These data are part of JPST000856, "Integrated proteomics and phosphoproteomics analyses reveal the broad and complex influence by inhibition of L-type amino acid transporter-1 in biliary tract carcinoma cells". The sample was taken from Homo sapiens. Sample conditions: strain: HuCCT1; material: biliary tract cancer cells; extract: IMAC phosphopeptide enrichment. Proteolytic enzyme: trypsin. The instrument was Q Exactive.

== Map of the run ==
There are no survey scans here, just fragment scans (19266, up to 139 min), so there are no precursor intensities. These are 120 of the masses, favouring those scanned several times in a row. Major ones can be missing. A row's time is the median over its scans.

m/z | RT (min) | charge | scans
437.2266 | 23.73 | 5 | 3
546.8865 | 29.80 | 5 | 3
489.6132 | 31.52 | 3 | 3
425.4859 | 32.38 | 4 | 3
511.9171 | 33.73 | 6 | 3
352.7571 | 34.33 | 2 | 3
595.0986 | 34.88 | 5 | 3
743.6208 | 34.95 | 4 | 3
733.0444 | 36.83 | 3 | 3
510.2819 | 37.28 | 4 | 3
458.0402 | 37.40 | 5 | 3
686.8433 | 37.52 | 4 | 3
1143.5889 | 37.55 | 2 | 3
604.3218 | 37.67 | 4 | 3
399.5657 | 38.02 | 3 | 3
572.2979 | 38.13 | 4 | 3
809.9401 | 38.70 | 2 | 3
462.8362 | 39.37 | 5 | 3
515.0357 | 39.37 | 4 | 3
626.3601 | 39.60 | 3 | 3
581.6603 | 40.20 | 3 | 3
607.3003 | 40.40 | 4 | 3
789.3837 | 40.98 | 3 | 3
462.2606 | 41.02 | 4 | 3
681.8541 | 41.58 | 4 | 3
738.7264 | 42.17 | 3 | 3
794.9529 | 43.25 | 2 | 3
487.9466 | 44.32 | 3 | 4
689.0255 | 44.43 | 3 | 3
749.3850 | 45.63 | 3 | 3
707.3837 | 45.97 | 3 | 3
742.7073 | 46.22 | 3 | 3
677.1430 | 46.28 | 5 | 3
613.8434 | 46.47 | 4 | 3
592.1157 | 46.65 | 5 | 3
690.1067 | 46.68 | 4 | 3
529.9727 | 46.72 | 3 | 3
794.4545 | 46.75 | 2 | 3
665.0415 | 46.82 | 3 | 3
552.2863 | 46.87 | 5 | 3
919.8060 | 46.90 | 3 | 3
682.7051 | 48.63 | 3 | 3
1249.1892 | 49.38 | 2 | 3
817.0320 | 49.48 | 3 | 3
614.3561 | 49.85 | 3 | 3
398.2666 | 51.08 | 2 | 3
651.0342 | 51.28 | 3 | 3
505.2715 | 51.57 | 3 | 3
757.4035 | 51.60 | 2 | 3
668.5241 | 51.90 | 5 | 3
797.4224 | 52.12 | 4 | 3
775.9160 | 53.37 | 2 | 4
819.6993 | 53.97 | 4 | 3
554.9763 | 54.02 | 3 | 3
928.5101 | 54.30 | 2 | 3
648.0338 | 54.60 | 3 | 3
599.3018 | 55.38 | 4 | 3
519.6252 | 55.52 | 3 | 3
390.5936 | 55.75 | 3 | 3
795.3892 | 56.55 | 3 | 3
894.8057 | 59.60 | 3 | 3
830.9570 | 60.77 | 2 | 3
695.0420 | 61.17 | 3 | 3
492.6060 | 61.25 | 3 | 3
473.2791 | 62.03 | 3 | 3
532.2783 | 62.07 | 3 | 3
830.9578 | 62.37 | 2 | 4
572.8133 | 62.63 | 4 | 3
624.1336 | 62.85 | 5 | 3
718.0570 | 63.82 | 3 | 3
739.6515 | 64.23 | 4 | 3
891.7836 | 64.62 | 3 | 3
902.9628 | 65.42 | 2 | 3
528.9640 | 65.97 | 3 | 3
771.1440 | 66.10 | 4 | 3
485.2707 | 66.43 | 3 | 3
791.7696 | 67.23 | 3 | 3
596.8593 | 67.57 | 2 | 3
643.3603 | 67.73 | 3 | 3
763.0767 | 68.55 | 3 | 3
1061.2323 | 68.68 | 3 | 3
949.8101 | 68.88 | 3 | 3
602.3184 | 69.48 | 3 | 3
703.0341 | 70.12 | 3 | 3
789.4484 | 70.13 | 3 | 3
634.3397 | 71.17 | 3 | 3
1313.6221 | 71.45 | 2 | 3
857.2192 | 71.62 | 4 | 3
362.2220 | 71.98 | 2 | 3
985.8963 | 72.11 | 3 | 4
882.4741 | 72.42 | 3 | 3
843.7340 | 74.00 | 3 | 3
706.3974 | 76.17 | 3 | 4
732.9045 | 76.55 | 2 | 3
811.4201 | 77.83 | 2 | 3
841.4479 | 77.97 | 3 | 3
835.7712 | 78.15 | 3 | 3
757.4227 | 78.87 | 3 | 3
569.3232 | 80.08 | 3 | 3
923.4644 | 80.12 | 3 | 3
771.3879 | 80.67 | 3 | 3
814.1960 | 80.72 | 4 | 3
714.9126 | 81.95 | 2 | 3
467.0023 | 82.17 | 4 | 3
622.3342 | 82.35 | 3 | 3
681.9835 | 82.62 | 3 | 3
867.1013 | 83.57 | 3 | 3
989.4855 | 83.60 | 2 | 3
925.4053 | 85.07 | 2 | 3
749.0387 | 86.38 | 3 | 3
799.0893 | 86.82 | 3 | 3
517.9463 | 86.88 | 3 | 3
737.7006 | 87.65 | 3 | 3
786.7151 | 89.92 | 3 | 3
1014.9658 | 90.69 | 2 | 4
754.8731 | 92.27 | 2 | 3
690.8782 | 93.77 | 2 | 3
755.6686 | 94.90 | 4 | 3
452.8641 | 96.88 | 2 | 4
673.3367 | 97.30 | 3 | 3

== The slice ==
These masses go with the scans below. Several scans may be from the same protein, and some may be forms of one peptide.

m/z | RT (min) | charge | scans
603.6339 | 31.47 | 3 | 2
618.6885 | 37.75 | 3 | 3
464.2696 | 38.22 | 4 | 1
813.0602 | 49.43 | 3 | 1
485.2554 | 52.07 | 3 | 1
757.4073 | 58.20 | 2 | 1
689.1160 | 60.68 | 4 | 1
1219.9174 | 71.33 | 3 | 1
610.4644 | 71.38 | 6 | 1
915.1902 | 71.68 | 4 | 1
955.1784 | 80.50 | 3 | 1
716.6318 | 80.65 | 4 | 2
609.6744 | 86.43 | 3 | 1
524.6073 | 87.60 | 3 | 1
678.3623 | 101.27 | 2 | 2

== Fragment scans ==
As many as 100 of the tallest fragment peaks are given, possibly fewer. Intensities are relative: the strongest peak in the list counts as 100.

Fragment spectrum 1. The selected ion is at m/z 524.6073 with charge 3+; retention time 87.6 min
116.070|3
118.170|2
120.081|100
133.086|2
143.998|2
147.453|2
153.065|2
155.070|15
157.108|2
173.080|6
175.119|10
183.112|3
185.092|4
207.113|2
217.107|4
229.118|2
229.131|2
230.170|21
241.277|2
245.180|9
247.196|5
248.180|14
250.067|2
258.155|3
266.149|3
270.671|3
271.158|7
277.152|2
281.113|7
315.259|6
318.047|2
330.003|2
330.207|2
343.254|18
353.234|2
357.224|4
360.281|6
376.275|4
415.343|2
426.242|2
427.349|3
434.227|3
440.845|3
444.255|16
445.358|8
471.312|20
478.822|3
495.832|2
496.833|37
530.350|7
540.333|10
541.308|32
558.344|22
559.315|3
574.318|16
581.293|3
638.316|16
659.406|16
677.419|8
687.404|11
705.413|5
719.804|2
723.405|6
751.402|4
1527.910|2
Ions assigned: 120.081 (imm F); 157.108 (y1-18); 175.119 (y1); 185.092 (internal PS); 229.118 (internal LD); 230.170 (cleaved tag); 258.155 (y2-98); 271.158 (y5-98^2); 315.259 (a1); 343.254 (b1); 357.224 (y3-98); 444.255 (y4-98); 471.312 (b2); 530.350 (a3); 540.333 (b3-18); 558.344 (b3); 677.419 (a4); 687.404 (b4-18); 705.413 (b4)
Best hit: [TMT6plex]-LQSFLDPSVT[Phospho]R
Confidence: 95%

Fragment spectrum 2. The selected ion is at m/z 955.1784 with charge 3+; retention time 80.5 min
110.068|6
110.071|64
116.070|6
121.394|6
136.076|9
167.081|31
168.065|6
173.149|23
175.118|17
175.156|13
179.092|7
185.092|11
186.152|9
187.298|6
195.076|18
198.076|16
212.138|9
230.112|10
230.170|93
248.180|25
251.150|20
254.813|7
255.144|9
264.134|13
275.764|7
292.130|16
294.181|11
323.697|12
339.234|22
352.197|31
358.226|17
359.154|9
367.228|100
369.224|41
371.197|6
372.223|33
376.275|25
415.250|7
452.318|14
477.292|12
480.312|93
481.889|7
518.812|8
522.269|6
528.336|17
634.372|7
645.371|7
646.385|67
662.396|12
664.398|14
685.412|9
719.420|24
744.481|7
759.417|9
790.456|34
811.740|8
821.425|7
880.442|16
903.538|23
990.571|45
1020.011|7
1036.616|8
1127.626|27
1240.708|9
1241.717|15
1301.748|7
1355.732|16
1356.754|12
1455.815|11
Ions assigned: 110.071 (imm H); 175.118 (y1); 230.112 (internal TQ); 230.170 (cleaved tag); 251.150 (internal LH); 255.144 (y2-17); 294.181 (internal PPV); 323.697 (b4-98^2); 339.234 (a1); 352.197 (y3-17); 359.154 (internal TQE); 367.228 (b1); 369.224 (y3); 372.223 (b5-98^2); 452.318 (a2); 477.292 (b7-98^2); 480.312 (b2); 645.371 (y6-17); 646.385 (b4-98); 662.396 (y6); 719.420 (y7); 790.456 (y8); 903.538 (y9); 990.571 (y10); 1127.626 (y11); 1240.708 (y12); 1355.732 (y13)
Best hit: [TMT6plex]-HLPS[Phospho]PPLTQEVDLHSIAGPPVPPR
Confidence: 99%

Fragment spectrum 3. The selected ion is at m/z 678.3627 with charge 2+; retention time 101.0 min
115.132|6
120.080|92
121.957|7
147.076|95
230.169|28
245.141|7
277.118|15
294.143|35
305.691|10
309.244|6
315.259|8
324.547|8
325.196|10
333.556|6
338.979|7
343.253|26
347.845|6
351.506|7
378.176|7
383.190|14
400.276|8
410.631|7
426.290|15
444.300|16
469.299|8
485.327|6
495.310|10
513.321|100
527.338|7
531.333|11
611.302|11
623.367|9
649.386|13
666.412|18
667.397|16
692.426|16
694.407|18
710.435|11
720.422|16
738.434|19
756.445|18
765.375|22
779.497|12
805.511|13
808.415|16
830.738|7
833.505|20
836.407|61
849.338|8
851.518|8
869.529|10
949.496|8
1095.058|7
Ions assigned: 120.080 (imm F); 147.076 (y1); 230.169 (cleaved tag); 277.118 (y2-17); 294.143 (y2); 315.259 (a1); 343.253 (b1); 426.290 (b2-18); 444.300 (b2); 513.321 (b3-98); 611.302 (b3); 667.397 (b5-98); 738.434 (b6-98); 765.375 (b5); 808.415 (a6); 836.407 (b6); 851.518 (b7-98); 949.496 (b7)
Best hit: [TMT6plex]-LTS[Phospho]PGALLFQ
Confidence: 95%

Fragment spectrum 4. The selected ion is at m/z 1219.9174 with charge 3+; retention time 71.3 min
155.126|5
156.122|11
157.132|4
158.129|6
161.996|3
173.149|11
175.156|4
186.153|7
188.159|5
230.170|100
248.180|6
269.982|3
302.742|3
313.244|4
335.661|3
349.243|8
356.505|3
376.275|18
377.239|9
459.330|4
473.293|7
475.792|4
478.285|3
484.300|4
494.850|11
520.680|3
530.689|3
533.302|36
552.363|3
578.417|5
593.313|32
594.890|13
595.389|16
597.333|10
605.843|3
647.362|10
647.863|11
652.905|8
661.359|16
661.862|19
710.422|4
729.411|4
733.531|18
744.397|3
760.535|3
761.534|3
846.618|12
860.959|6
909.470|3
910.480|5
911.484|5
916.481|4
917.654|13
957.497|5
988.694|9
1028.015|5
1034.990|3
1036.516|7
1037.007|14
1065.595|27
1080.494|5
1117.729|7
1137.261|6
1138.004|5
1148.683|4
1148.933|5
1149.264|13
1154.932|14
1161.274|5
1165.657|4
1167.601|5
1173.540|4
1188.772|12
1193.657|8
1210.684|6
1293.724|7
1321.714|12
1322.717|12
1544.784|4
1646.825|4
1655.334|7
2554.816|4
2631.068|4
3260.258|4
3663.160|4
Ions assigned: 230.170 (cleaved tag); 349.243 (a1); 376.275 (y1); 377.239 (b1); 459.330 (y4^2); 473.293 (internal DK[TMT6plex]); 475.792 (b4^2); 478.285 (b2); 494.850 (y5^2); 533.302 (b5^2); 593.313 (b3); 594.890 (y7^2); 595.389 (y7^2 M+1); 597.333 (b6^2); 661.359 (b7^2); 661.862 (b7^2 M+1); 729.411 (internal K[TMT6plex]DQQ); 733.531 (y2); 744.397 (b9-98^2); 846.618 (y3); 917.654 (y4); 988.694 (y5); 1065.595 (b5); 1117.729 (y6); 1165.657 (a6); 1188.772 (y7); 1193.657 (b6); 1293.724 (a7); 1321.714 (b7); 1322.717 (b7 M+1)
Best hit: [TMT6plex]-FTDK[TMT6plex]DQQPS[Phospho]GS[Phospho]EGEDDDAEAALK[TMT6plex]K[TMT6plex]
Confidence: 99%

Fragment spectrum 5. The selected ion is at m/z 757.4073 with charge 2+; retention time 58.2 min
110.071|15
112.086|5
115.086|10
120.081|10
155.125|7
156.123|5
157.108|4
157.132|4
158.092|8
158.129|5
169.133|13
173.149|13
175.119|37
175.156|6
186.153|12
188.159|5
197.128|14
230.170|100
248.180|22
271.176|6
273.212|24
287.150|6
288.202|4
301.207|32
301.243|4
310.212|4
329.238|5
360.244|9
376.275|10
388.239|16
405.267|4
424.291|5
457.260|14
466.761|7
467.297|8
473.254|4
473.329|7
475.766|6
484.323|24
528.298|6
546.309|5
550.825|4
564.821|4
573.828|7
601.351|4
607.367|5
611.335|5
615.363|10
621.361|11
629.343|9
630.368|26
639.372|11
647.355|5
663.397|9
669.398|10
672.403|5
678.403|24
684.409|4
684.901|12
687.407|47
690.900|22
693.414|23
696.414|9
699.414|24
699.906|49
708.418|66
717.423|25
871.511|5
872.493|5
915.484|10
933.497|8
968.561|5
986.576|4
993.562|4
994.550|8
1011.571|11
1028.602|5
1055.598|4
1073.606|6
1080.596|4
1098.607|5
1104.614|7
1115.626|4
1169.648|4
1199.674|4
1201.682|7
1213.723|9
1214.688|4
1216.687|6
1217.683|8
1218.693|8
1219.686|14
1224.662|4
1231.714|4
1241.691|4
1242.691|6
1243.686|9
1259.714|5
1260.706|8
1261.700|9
Ions assigned: 112.086 (imm R-17); 120.081 (imm F); 157.108 (y1-18); 158.092 (y1-17); 175.119 (y1); 230.170 (cleaved tag); 271.176 (y2-17); 273.212 (a1); 288.202 (y2); 301.207 (b1); 310.212 (internal PVI); 360.244 (a2); 388.239 (b2); 457.260 (b3-18); 466.761 (b7-98^2); 467.297 (y4-17); 484.323 (y4); 528.298 (b4-18); 546.309 (b4); 564.821 (b9-98^2); 621.361 (b10-98^2); 629.343 (b5-98); 708.418 (parent-98^2); 1028.602 (y9-98); 1115.626 (y10-98)
Best hit: [TMT6plex]-ASSAT[Phospho]FRPVIR
Confidence: 65%
Alternative assignments: [TMT6plex]-ASS[Phospho]ATFRPVIR, probability 35%
Too few site-determining ions to place the modification firmly.

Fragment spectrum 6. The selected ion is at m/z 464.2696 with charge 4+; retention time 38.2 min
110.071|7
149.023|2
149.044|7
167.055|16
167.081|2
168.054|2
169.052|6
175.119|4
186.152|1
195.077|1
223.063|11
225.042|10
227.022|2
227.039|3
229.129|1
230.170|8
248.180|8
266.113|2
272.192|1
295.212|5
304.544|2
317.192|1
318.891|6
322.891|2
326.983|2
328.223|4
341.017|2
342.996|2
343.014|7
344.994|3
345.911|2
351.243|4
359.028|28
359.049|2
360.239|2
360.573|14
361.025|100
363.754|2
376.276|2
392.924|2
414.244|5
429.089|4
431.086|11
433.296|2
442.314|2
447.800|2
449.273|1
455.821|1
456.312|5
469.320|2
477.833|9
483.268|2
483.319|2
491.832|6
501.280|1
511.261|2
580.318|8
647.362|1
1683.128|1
Ions assigned: 175.119 (y1); 229.129 (y2-17); 230.170 (cleaved tag); 304.544 (b4^3); 317.192 (y3); 328.223 (b5^3); 360.573 (b6^3); 363.754 (b2-17^2); 392.924 (b7^3); 414.244 (y4); 447.800 (b4-17^2); 456.312 (b4^2); 483.268 (y5-98); 483.319 (b5-17^2); 491.832 (b5^2); 580.318 (y6-98)
Best hit: [TMT6plex]-RK[TMT6plex]PAAPPPS[Phospho]PAAR
Confidence: 99%

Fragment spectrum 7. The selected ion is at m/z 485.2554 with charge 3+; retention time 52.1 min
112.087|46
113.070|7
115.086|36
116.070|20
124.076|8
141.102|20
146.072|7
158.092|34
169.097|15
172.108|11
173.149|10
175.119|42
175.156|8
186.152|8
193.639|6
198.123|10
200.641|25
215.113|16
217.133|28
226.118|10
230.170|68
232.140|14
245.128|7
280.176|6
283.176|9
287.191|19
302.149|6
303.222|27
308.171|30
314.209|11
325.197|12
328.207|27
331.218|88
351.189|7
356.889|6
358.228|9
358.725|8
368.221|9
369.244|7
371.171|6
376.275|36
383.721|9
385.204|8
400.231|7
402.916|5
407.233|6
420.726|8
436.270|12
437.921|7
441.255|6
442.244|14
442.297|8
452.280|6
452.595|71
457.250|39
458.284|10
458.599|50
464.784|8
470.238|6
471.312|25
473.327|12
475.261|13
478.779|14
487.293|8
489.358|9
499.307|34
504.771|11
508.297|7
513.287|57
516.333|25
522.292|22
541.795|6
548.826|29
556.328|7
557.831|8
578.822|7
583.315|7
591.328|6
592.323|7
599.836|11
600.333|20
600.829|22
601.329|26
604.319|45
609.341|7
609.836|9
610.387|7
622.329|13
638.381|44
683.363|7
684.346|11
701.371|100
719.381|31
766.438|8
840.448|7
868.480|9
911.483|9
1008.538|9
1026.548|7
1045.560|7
Ions assigned: 112.087 (imm R-17); 158.092 (y1-17); 175.119 (y1); 215.113 (y2-17); 230.170 (cleaved tag); 232.140 (y2); 302.149 (internal PFG); 303.222 (a1); 325.197 (internal PAR); 328.207 (b4^2); 331.218 (b1); 351.189 (y7-98^2); 368.221 (b5-17^2); 400.231 (y4-98); 452.595 (parent-98^3); 457.250 (y5-98); 471.312 (a3); 478.779 (b7^2); 499.307 (b3); 513.287 (b8-98^2); 604.319 (y6-98); 638.381 (b4-17); 701.371 (y7-98)
Best hit: [TMT6plex]-TPARPFGS[Phospho]VGR
Confidence: 99%

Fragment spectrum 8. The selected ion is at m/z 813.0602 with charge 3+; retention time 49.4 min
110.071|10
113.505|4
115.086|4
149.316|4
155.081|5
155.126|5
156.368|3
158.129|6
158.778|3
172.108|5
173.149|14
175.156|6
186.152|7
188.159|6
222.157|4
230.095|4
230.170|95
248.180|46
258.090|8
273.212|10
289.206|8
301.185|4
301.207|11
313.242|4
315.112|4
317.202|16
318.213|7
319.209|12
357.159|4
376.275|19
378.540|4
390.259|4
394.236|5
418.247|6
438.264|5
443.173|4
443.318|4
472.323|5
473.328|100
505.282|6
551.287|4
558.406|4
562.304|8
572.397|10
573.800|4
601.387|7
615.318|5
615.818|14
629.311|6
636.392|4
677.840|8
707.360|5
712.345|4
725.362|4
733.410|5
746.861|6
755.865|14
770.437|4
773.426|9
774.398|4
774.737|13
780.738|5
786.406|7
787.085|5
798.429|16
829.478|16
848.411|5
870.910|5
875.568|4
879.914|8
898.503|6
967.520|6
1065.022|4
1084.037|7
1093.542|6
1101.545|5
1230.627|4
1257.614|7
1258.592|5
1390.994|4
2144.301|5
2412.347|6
Ions assigned: 230.170 (cleaved tag); 289.206 (a1); 315.112 (internal PGC[Carbamidomethyl]); 317.202 (b1); 357.159 (internal PC[Carbamidomethyl]V); 376.275 (y1); 390.259 (a2); 418.247 (b2); 443.173 (internal PGC[Carbamidomethyl]Q); 473.328 (y2); 505.282 (b3); 562.304 (b4); 572.397 (y3); 629.311 (b10^2); 677.840 (b11^2); 712.345 (b12-18^2); 755.865 (b13-98^2); 798.429 (b6-17); 829.478 (y5); 898.503 (y6-98); 1257.614 (b10)
Best hit: [TMT6plex]-STSGPRPGC[Carbamidomethyl]QPSS[Phospho]PC[Carbamidomethyl]VPK[TMT6plex]
Confidence: 80%
Alternative assignments: [TMT6plex]-STSGPRPGC[Carbamidomethyl]QPS[Phospho]SPC[Carbamidomethyl]VPK[TMT6plex], probability 20%
Too few site-determining ions to place the modification firmly.

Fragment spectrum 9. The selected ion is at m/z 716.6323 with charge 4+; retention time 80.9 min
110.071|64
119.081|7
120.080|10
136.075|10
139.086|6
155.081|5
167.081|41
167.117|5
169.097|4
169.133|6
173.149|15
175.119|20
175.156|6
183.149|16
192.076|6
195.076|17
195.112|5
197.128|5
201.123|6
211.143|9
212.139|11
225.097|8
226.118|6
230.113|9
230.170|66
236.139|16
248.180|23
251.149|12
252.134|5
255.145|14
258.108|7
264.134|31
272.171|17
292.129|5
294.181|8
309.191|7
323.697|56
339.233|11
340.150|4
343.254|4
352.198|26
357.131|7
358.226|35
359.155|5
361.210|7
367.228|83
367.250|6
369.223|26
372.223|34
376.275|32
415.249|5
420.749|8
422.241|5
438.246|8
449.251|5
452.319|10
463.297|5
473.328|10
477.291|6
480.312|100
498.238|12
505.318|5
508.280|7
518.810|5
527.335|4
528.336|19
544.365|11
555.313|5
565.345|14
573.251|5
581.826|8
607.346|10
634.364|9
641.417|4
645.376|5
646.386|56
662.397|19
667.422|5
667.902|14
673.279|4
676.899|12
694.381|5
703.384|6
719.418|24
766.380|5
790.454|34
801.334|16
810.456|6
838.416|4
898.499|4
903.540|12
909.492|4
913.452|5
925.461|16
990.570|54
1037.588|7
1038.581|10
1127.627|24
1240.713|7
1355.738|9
Same neutral mass as scan 2, at another charge and at about the same time. Recurring here: scan 2's y6, y7, y8, y9, y10, y11, y12 and y13.
Ions assigned: 110.071 (imm H); 155.081 (internal GP); 167.117 (internal PP-28); 169.133 (internal PV-28); 175.119 (y1); 183.149 (internal LP-28); 195.112 (internal PP); 197.128 (internal PV); 201.123 (internal SI); 211.143 (internal LP); 225.097 (internal HS); 226.118 (internal AGP); 230.113 (internal TQ); 230.170 (cleaved tag); 251.149 (internal LH); 252.134 (internal GPP); 255.145 (y2-17); 258.108 (internal QE); 272.171 (y2); 294.181 (internal PPV); 323.697 (b4-98^2); 339.233 (a1); 352.198 (y3-17); 359.155 (internal TQE); 367.228 (b1); 369.223 (y3); 372.223 (b5-98^2); 420.749 (b6-98^2); 452.319 (a2); 477.291 (b7-98^2); 480.312 (b2); 555.313 (y11-18^2); 565.345 (y5); 645.376 (y6-17); 646.386 (b4-98); 662.397 (y6); 719.418 (y7); 790.454 (y8); 903.540 (y9); 990.570 (y10); 1127.627 (y11); 1240.713 (y12); 1355.738 (y13)
Best hit: [TMT6plex]-HLPS[Phospho]PPLTQEVDLHSIAGPPVPPR
Confidence: 99%

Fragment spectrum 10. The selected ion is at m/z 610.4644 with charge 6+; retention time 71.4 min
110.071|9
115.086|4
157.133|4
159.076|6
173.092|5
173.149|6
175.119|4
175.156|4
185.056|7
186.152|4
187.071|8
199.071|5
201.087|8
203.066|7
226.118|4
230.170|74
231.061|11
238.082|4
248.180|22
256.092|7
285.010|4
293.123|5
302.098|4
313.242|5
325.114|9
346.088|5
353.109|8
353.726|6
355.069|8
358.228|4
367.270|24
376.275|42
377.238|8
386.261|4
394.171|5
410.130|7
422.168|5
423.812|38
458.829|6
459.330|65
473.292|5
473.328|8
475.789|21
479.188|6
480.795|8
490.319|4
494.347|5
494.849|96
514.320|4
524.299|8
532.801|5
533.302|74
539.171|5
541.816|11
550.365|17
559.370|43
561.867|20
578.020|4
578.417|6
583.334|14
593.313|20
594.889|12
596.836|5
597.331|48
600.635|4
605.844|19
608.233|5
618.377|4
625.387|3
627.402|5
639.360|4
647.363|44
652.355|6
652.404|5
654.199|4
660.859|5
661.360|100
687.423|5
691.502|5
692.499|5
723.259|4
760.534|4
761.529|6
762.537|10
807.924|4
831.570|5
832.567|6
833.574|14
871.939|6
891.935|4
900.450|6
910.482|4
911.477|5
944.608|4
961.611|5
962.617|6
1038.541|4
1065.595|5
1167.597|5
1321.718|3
The same neutral mass as scan 4, at another charge and at about the same time. The peaks in common include that scan's b5^2, b6^2, b7, b7^2, y1, y4^2, y5^2 and y7^2.
Ions assigned: 159.076 (internal EG-28); 173.092 (internal AE-28); 187.071 (internal EG); 201.087 (internal AE); 203.066 (internal DD-28); 226.118 (internal QP); 230.170 (cleaved tag); 231.061 (internal DD); 302.098 (internal GED); 346.088 (internal DDD); 367.270 (y2^2); 376.275 (y1); 377.238 (b1); 423.812 (y3^2); 459.330 (y4^2); 473.292 (internal DK[TMT6plex]); 475.789 (b4^2); 494.849 (y5^2); 524.299 (b5-18^2); 533.302 (b5^2); 550.365 (y6-18^2); 559.370 (y6^2); 593.313 (b3); 594.889 (y7^2); 597.331 (b6^2); 652.355 (b7-18^2); 652.404 (y8^2); 661.360 (b7^2); 1065.595 (b5); 1321.718 (b7)
Best hit: [TMT6plex]-FTDK[TMT6plex]DQQPS[Phospho]GS[Phospho]EGEDDDAEAALK[TMT6plex]K[TMT6plex]
Confidence: 99%

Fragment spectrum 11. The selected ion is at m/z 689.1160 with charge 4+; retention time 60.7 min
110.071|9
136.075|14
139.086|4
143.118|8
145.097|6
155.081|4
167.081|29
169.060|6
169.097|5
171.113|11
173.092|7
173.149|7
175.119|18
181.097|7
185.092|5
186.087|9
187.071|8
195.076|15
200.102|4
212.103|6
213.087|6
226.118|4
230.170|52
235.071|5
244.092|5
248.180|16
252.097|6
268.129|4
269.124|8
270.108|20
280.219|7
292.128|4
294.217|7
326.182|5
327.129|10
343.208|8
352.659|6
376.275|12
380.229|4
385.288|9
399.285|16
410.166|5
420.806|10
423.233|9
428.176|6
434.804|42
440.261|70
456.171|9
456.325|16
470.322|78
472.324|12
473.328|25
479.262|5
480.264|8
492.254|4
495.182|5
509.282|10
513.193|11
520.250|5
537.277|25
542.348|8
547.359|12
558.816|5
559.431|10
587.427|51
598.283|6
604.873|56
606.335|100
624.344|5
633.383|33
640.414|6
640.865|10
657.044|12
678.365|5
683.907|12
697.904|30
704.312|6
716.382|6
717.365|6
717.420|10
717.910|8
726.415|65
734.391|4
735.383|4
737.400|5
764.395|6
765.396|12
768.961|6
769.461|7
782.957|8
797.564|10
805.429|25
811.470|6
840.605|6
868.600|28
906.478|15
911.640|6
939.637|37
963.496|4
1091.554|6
Ions assigned: 143.118 (internal GL-28); 145.097 (internal TA-28); 155.081 (internal PG); 169.060 (internal GE-18); 169.097 (internal AP); 171.113 (internal GL); 173.092 (internal TA); 175.119 (y1); 186.087 (internal GQ); 187.071 (internal GE); 200.102 (internal AQ); 226.118 (internal QP); 230.170 (cleaved tag); 244.092 (internal GEG); 270.108 (internal PGD); 294.217 (b1^2); 326.182 (y3-17); 327.129 (internal PGDG); 343.208 (y3); 352.659 (y6^2); 399.285 (b3^2); 423.233 (y4-17); 434.804 (b4^2); 440.261 (y4); 456.171 (internal PGDGE); 470.322 (b5^2); 509.282 (y5-98); 513.193 (internal PGDGEG); 547.359 (b7^2); 559.431 (a1); 587.427 (b1); 604.873 (b8^2); 606.335 (y6-98); 633.383 (b9^2); 697.904 (b10^2); 704.312 (y6); 726.415 (b11^2); 734.391 (y7-98); 782.957 (b12^2); 797.564 (b3); 805.429 (y8-98); 811.470 (b13^2); 840.605 (a4); 868.600 (b4); 906.478 (y9-98); 911.640 (a5); 939.637 (b5); 1091.554 (y11-98)
Best hit: [TMT6plex]-K[TMT6plex]PLAAPGDGEGLGQTAQPS[Phospho]PPAR
Confidence: 99%

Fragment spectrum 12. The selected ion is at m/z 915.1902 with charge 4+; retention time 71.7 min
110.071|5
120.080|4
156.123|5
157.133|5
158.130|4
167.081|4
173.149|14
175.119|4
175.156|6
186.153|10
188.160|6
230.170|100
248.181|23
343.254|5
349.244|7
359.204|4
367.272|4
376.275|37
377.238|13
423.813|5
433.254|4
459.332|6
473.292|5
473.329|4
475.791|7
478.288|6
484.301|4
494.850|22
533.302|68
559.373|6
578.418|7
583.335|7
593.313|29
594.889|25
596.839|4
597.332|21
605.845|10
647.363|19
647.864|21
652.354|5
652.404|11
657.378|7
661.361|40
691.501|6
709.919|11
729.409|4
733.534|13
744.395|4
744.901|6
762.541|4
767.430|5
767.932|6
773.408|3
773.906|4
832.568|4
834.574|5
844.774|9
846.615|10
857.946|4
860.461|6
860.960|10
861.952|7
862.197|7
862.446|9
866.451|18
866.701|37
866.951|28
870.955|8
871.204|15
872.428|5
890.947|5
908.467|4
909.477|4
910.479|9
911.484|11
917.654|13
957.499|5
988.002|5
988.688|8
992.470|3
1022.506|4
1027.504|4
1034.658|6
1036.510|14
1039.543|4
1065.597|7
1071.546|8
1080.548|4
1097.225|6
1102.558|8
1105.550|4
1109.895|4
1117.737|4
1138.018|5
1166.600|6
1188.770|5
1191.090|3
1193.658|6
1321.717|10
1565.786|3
Same neutral mass as scan 4, at another charge and at about the same time. The peaks in common include that scan's y3, y4, y4^2, y5, y5^2, y6, y7 and y7^2.
Ions assigned: 120.080 (imm F); 230.170 (cleaved tag); 349.244 (a1); 367.272 (y2^2); 376.275 (y1); 377.238 (b1); 423.813 (y3^2); 459.332 (y4^2); 473.292 (internal DK[TMT6plex]); 475.791 (b4^2); 478.288 (b2); 494.850 (y5^2); 533.302 (b5^2); 559.373 (y6^2); 593.313 (b3); 594.889 (y7^2); 597.332 (b6^2); 652.354 (b7-18^2); 652.404 (y8^2); 661.361 (b7^2); 709.919 (y9^2); 729.409 (internal K[TMT6plex]DQQ); 733.534 (y2); 744.395 (b9-98^2); 744.901 (b9-98^2 M+1); 767.430 (y10^2); 767.932 (y10^2 M+1); 846.615 (y3); 860.461 (y12^2); 860.960 (y12^2 M+1); 917.654 (y4); 988.002 (y15-98^2); 988.688 (y5); 1065.597 (b5); 1117.737 (y6); 1188.770 (y7); 1193.658 (b6); 1321.717 (b7)
Best hit: [TMT6plex]-FTDK[TMT6plex]DQQPS[Phospho]GS[Phospho]EGEDDDAEAALK[TMT6plex]K[TMT6plex]
Confidence: 99%

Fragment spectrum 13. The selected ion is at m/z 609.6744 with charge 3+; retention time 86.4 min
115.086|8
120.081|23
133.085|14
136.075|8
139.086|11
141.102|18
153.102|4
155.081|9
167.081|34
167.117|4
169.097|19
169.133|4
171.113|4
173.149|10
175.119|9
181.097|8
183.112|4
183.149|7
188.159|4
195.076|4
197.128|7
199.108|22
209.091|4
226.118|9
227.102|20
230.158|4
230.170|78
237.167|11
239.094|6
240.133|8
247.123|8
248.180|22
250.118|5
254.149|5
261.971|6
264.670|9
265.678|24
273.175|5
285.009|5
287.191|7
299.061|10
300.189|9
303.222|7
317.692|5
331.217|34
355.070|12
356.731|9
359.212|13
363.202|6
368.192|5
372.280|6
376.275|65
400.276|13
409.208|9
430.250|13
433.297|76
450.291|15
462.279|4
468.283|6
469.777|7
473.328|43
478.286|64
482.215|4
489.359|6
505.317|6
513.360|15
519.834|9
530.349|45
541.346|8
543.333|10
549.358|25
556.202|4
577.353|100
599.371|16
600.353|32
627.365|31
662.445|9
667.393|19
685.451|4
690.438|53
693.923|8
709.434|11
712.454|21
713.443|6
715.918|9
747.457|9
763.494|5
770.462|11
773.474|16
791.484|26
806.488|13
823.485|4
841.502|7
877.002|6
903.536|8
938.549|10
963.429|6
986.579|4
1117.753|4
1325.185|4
Ions assigned: 120.081 (imm F); 155.081 (internal PG); 171.113 (internal TP-28); 181.097 (internal TP-18); 199.108 (internal TP); 209.091 (internal PE-18); 227.102 (internal PE); 230.170 (cleaved tag); 265.678 (y3^2); 300.189 (y4-98^2); 303.222 (a1); 331.217 (b1); 356.731 (y5-98^2); 376.275 (y1); 433.297 (y2); 450.291 (a2); 469.777 (y7-98^2); 478.286 (b2); 530.349 (y3); 549.358 (a3); 577.353 (b3); 599.371 (y4-98); 662.445 (a4); 690.438 (b4); 712.454 (y5-98); 763.494 (a5); 773.474 (b5-18); 791.484 (b5); 841.502 (y6-98); 938.549 (y7-98)
Best hit: [TMT6plex]-TFVLTPELS[Phospho]PGK[TMT6plex]
Confidence: 99%

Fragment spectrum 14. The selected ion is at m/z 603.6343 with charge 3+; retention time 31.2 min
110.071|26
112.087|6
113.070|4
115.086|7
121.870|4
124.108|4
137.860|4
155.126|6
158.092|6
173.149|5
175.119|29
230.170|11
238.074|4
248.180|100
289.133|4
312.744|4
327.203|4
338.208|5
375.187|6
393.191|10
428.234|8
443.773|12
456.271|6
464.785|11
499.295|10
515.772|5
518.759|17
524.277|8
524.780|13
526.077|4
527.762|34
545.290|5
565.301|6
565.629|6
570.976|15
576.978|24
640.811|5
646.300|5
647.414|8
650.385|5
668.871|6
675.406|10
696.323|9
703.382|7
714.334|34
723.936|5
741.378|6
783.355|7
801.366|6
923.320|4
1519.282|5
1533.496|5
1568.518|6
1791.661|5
Ions assigned: nothing assigned
Best hit: none found

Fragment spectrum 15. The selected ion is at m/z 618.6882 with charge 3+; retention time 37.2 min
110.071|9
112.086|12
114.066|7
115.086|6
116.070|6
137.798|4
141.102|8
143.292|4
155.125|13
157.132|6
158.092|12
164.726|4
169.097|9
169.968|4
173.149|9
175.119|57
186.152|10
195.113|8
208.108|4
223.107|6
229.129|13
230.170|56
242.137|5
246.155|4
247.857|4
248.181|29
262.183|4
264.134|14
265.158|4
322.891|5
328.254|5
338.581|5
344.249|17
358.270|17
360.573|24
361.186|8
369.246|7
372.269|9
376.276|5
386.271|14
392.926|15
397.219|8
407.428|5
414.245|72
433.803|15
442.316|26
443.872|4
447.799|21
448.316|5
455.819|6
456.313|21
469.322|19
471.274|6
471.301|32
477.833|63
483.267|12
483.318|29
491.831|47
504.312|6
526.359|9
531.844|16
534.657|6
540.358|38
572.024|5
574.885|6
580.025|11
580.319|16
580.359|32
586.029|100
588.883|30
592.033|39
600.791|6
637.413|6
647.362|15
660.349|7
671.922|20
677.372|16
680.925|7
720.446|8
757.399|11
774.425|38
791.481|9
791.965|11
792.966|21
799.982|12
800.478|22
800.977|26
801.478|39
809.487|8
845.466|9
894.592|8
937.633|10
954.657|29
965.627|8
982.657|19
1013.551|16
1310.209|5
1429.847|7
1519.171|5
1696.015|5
Same neutral mass as scan 6, at another charge. Recurring here: that scan's b4^2, b5^2, y1 and y4.
Ions assigned: 112.086 (imm R-17); 141.102 (internal PA-28); 158.092 (y1-17); 169.097 (internal PA); 175.119 (y1); 195.113 (internal PP); 229.129 (y2-17); 230.170 (cleaved tag); 242.137 (y5-98^2); 246.155 (y2); 372.269 (b2^2); 386.271 (b1); 397.219 (y4-17); 414.245 (y4); 447.799 (b4-17^2); 456.313 (b4^2); 483.267 (y5-98); 483.318 (b5-17^2); 491.831 (b5^2); 531.844 (b6-17^2); 540.358 (b6^2); 580.319 (y6-98); 586.029 (parent-98^3); 588.883 (b7^2); 637.413 (b8^2); 671.922 (b9-98^2); 677.372 (y7-98); 720.446 (b10-98^2); 774.425 (y8-98); 791.481 (b12-98^2); 845.466 (y9-98); 894.592 (b4-17); 954.657 (a5); 965.627 (b5-17); 982.657 (b5); 1013.551 (y11-98)
Best hit: [TMT6plex]-RK[TMT6plex]PAAPPPS[Phospho]PAAR
Confidence: 99%

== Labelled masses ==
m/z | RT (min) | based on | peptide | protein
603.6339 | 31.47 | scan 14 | unlabelled | -
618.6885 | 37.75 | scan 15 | [TMT6plex]-RK[TMT6plex]PAAPPPS[Phospho]PAAR | CEP170B
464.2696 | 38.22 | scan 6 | [TMT6plex]-RK[TMT6plex]PAAPPPS[Phospho]PAAR | CEP170B
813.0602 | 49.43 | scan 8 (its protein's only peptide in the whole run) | [TMT6plex]-STSGPRPGC[Carbamidomethyl]QPSS[Phospho]PC[Carbamidomethyl]VPK[TMT6plex] (site uncertain) | TRAFD1 (rests on one peptide)
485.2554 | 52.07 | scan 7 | [TMT6plex]-TPARPFGS[Phospho]VGR | CEP170B
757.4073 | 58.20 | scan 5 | [TMT6plex]-ASSAT[Phospho]FRPVIR (site uncertain) | CEP170B
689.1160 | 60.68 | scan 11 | [TMT6plex]-K[TMT6plex]PLAAPGDGEGLGQTAQPS[Phospho]PPAR | CEP170B
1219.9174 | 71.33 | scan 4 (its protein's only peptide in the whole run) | [TMT6plex]-FTDK[TMT6plex]DQQPS[Phospho]GS[Phospho]EGEDDDAEAALK[TMT6plex]K[TMT6plex] | THUMPD1 (rests on one peptide)
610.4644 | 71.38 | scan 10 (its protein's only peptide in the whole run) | [TMT6plex]-FTDK[TMT6plex]DQQPS[Phospho]GS[Phospho]EGEDDDAEAALK[TMT6plex]K[TMT6plex] | THUMPD1 (rests on one peptide)
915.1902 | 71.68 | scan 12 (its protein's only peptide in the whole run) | [TMT6plex]-FTDK[TMT6plex]DQQPS[Phospho]GS[Phospho]EGEDDDAEAALK[TMT6plex]K[TMT6plex] | THUMPD1 (rests on one peptide)
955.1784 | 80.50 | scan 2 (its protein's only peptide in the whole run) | [TMT6plex]-HLPS[Phospho]PPLTQEVDLHSIAGPPVPPR | SOS1 (rests on one peptide)
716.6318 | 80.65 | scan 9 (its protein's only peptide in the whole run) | [TMT6plex]-HLPS[Phospho]PPLTQEVDLHSIAGPPVPPR | SOS1 (rests on one peptide)
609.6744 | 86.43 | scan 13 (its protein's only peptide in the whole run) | [TMT6plex]-TFVLTPELS[Phospho]PGK[TMT6plex] | MTBP (rests on one peptide)
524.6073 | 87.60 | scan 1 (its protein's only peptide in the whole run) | [TMT6plex]-LQSFLDPSVT[Phospho]R | FMNL3 (rests on one peptide)
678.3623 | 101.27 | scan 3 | [TMT6plex]-LTS[Phospho]PGALLFQ | BUB1B

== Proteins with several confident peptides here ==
- Scans 5, 6, 7, 11 and 15: 4 peptides of Centrosomal protein of 170 kDa protein B (CEP170B, Q9Y4F5). These scans cover residues 485-495, 603-613, 811-833 and 1080-1092 of its 1589 residues.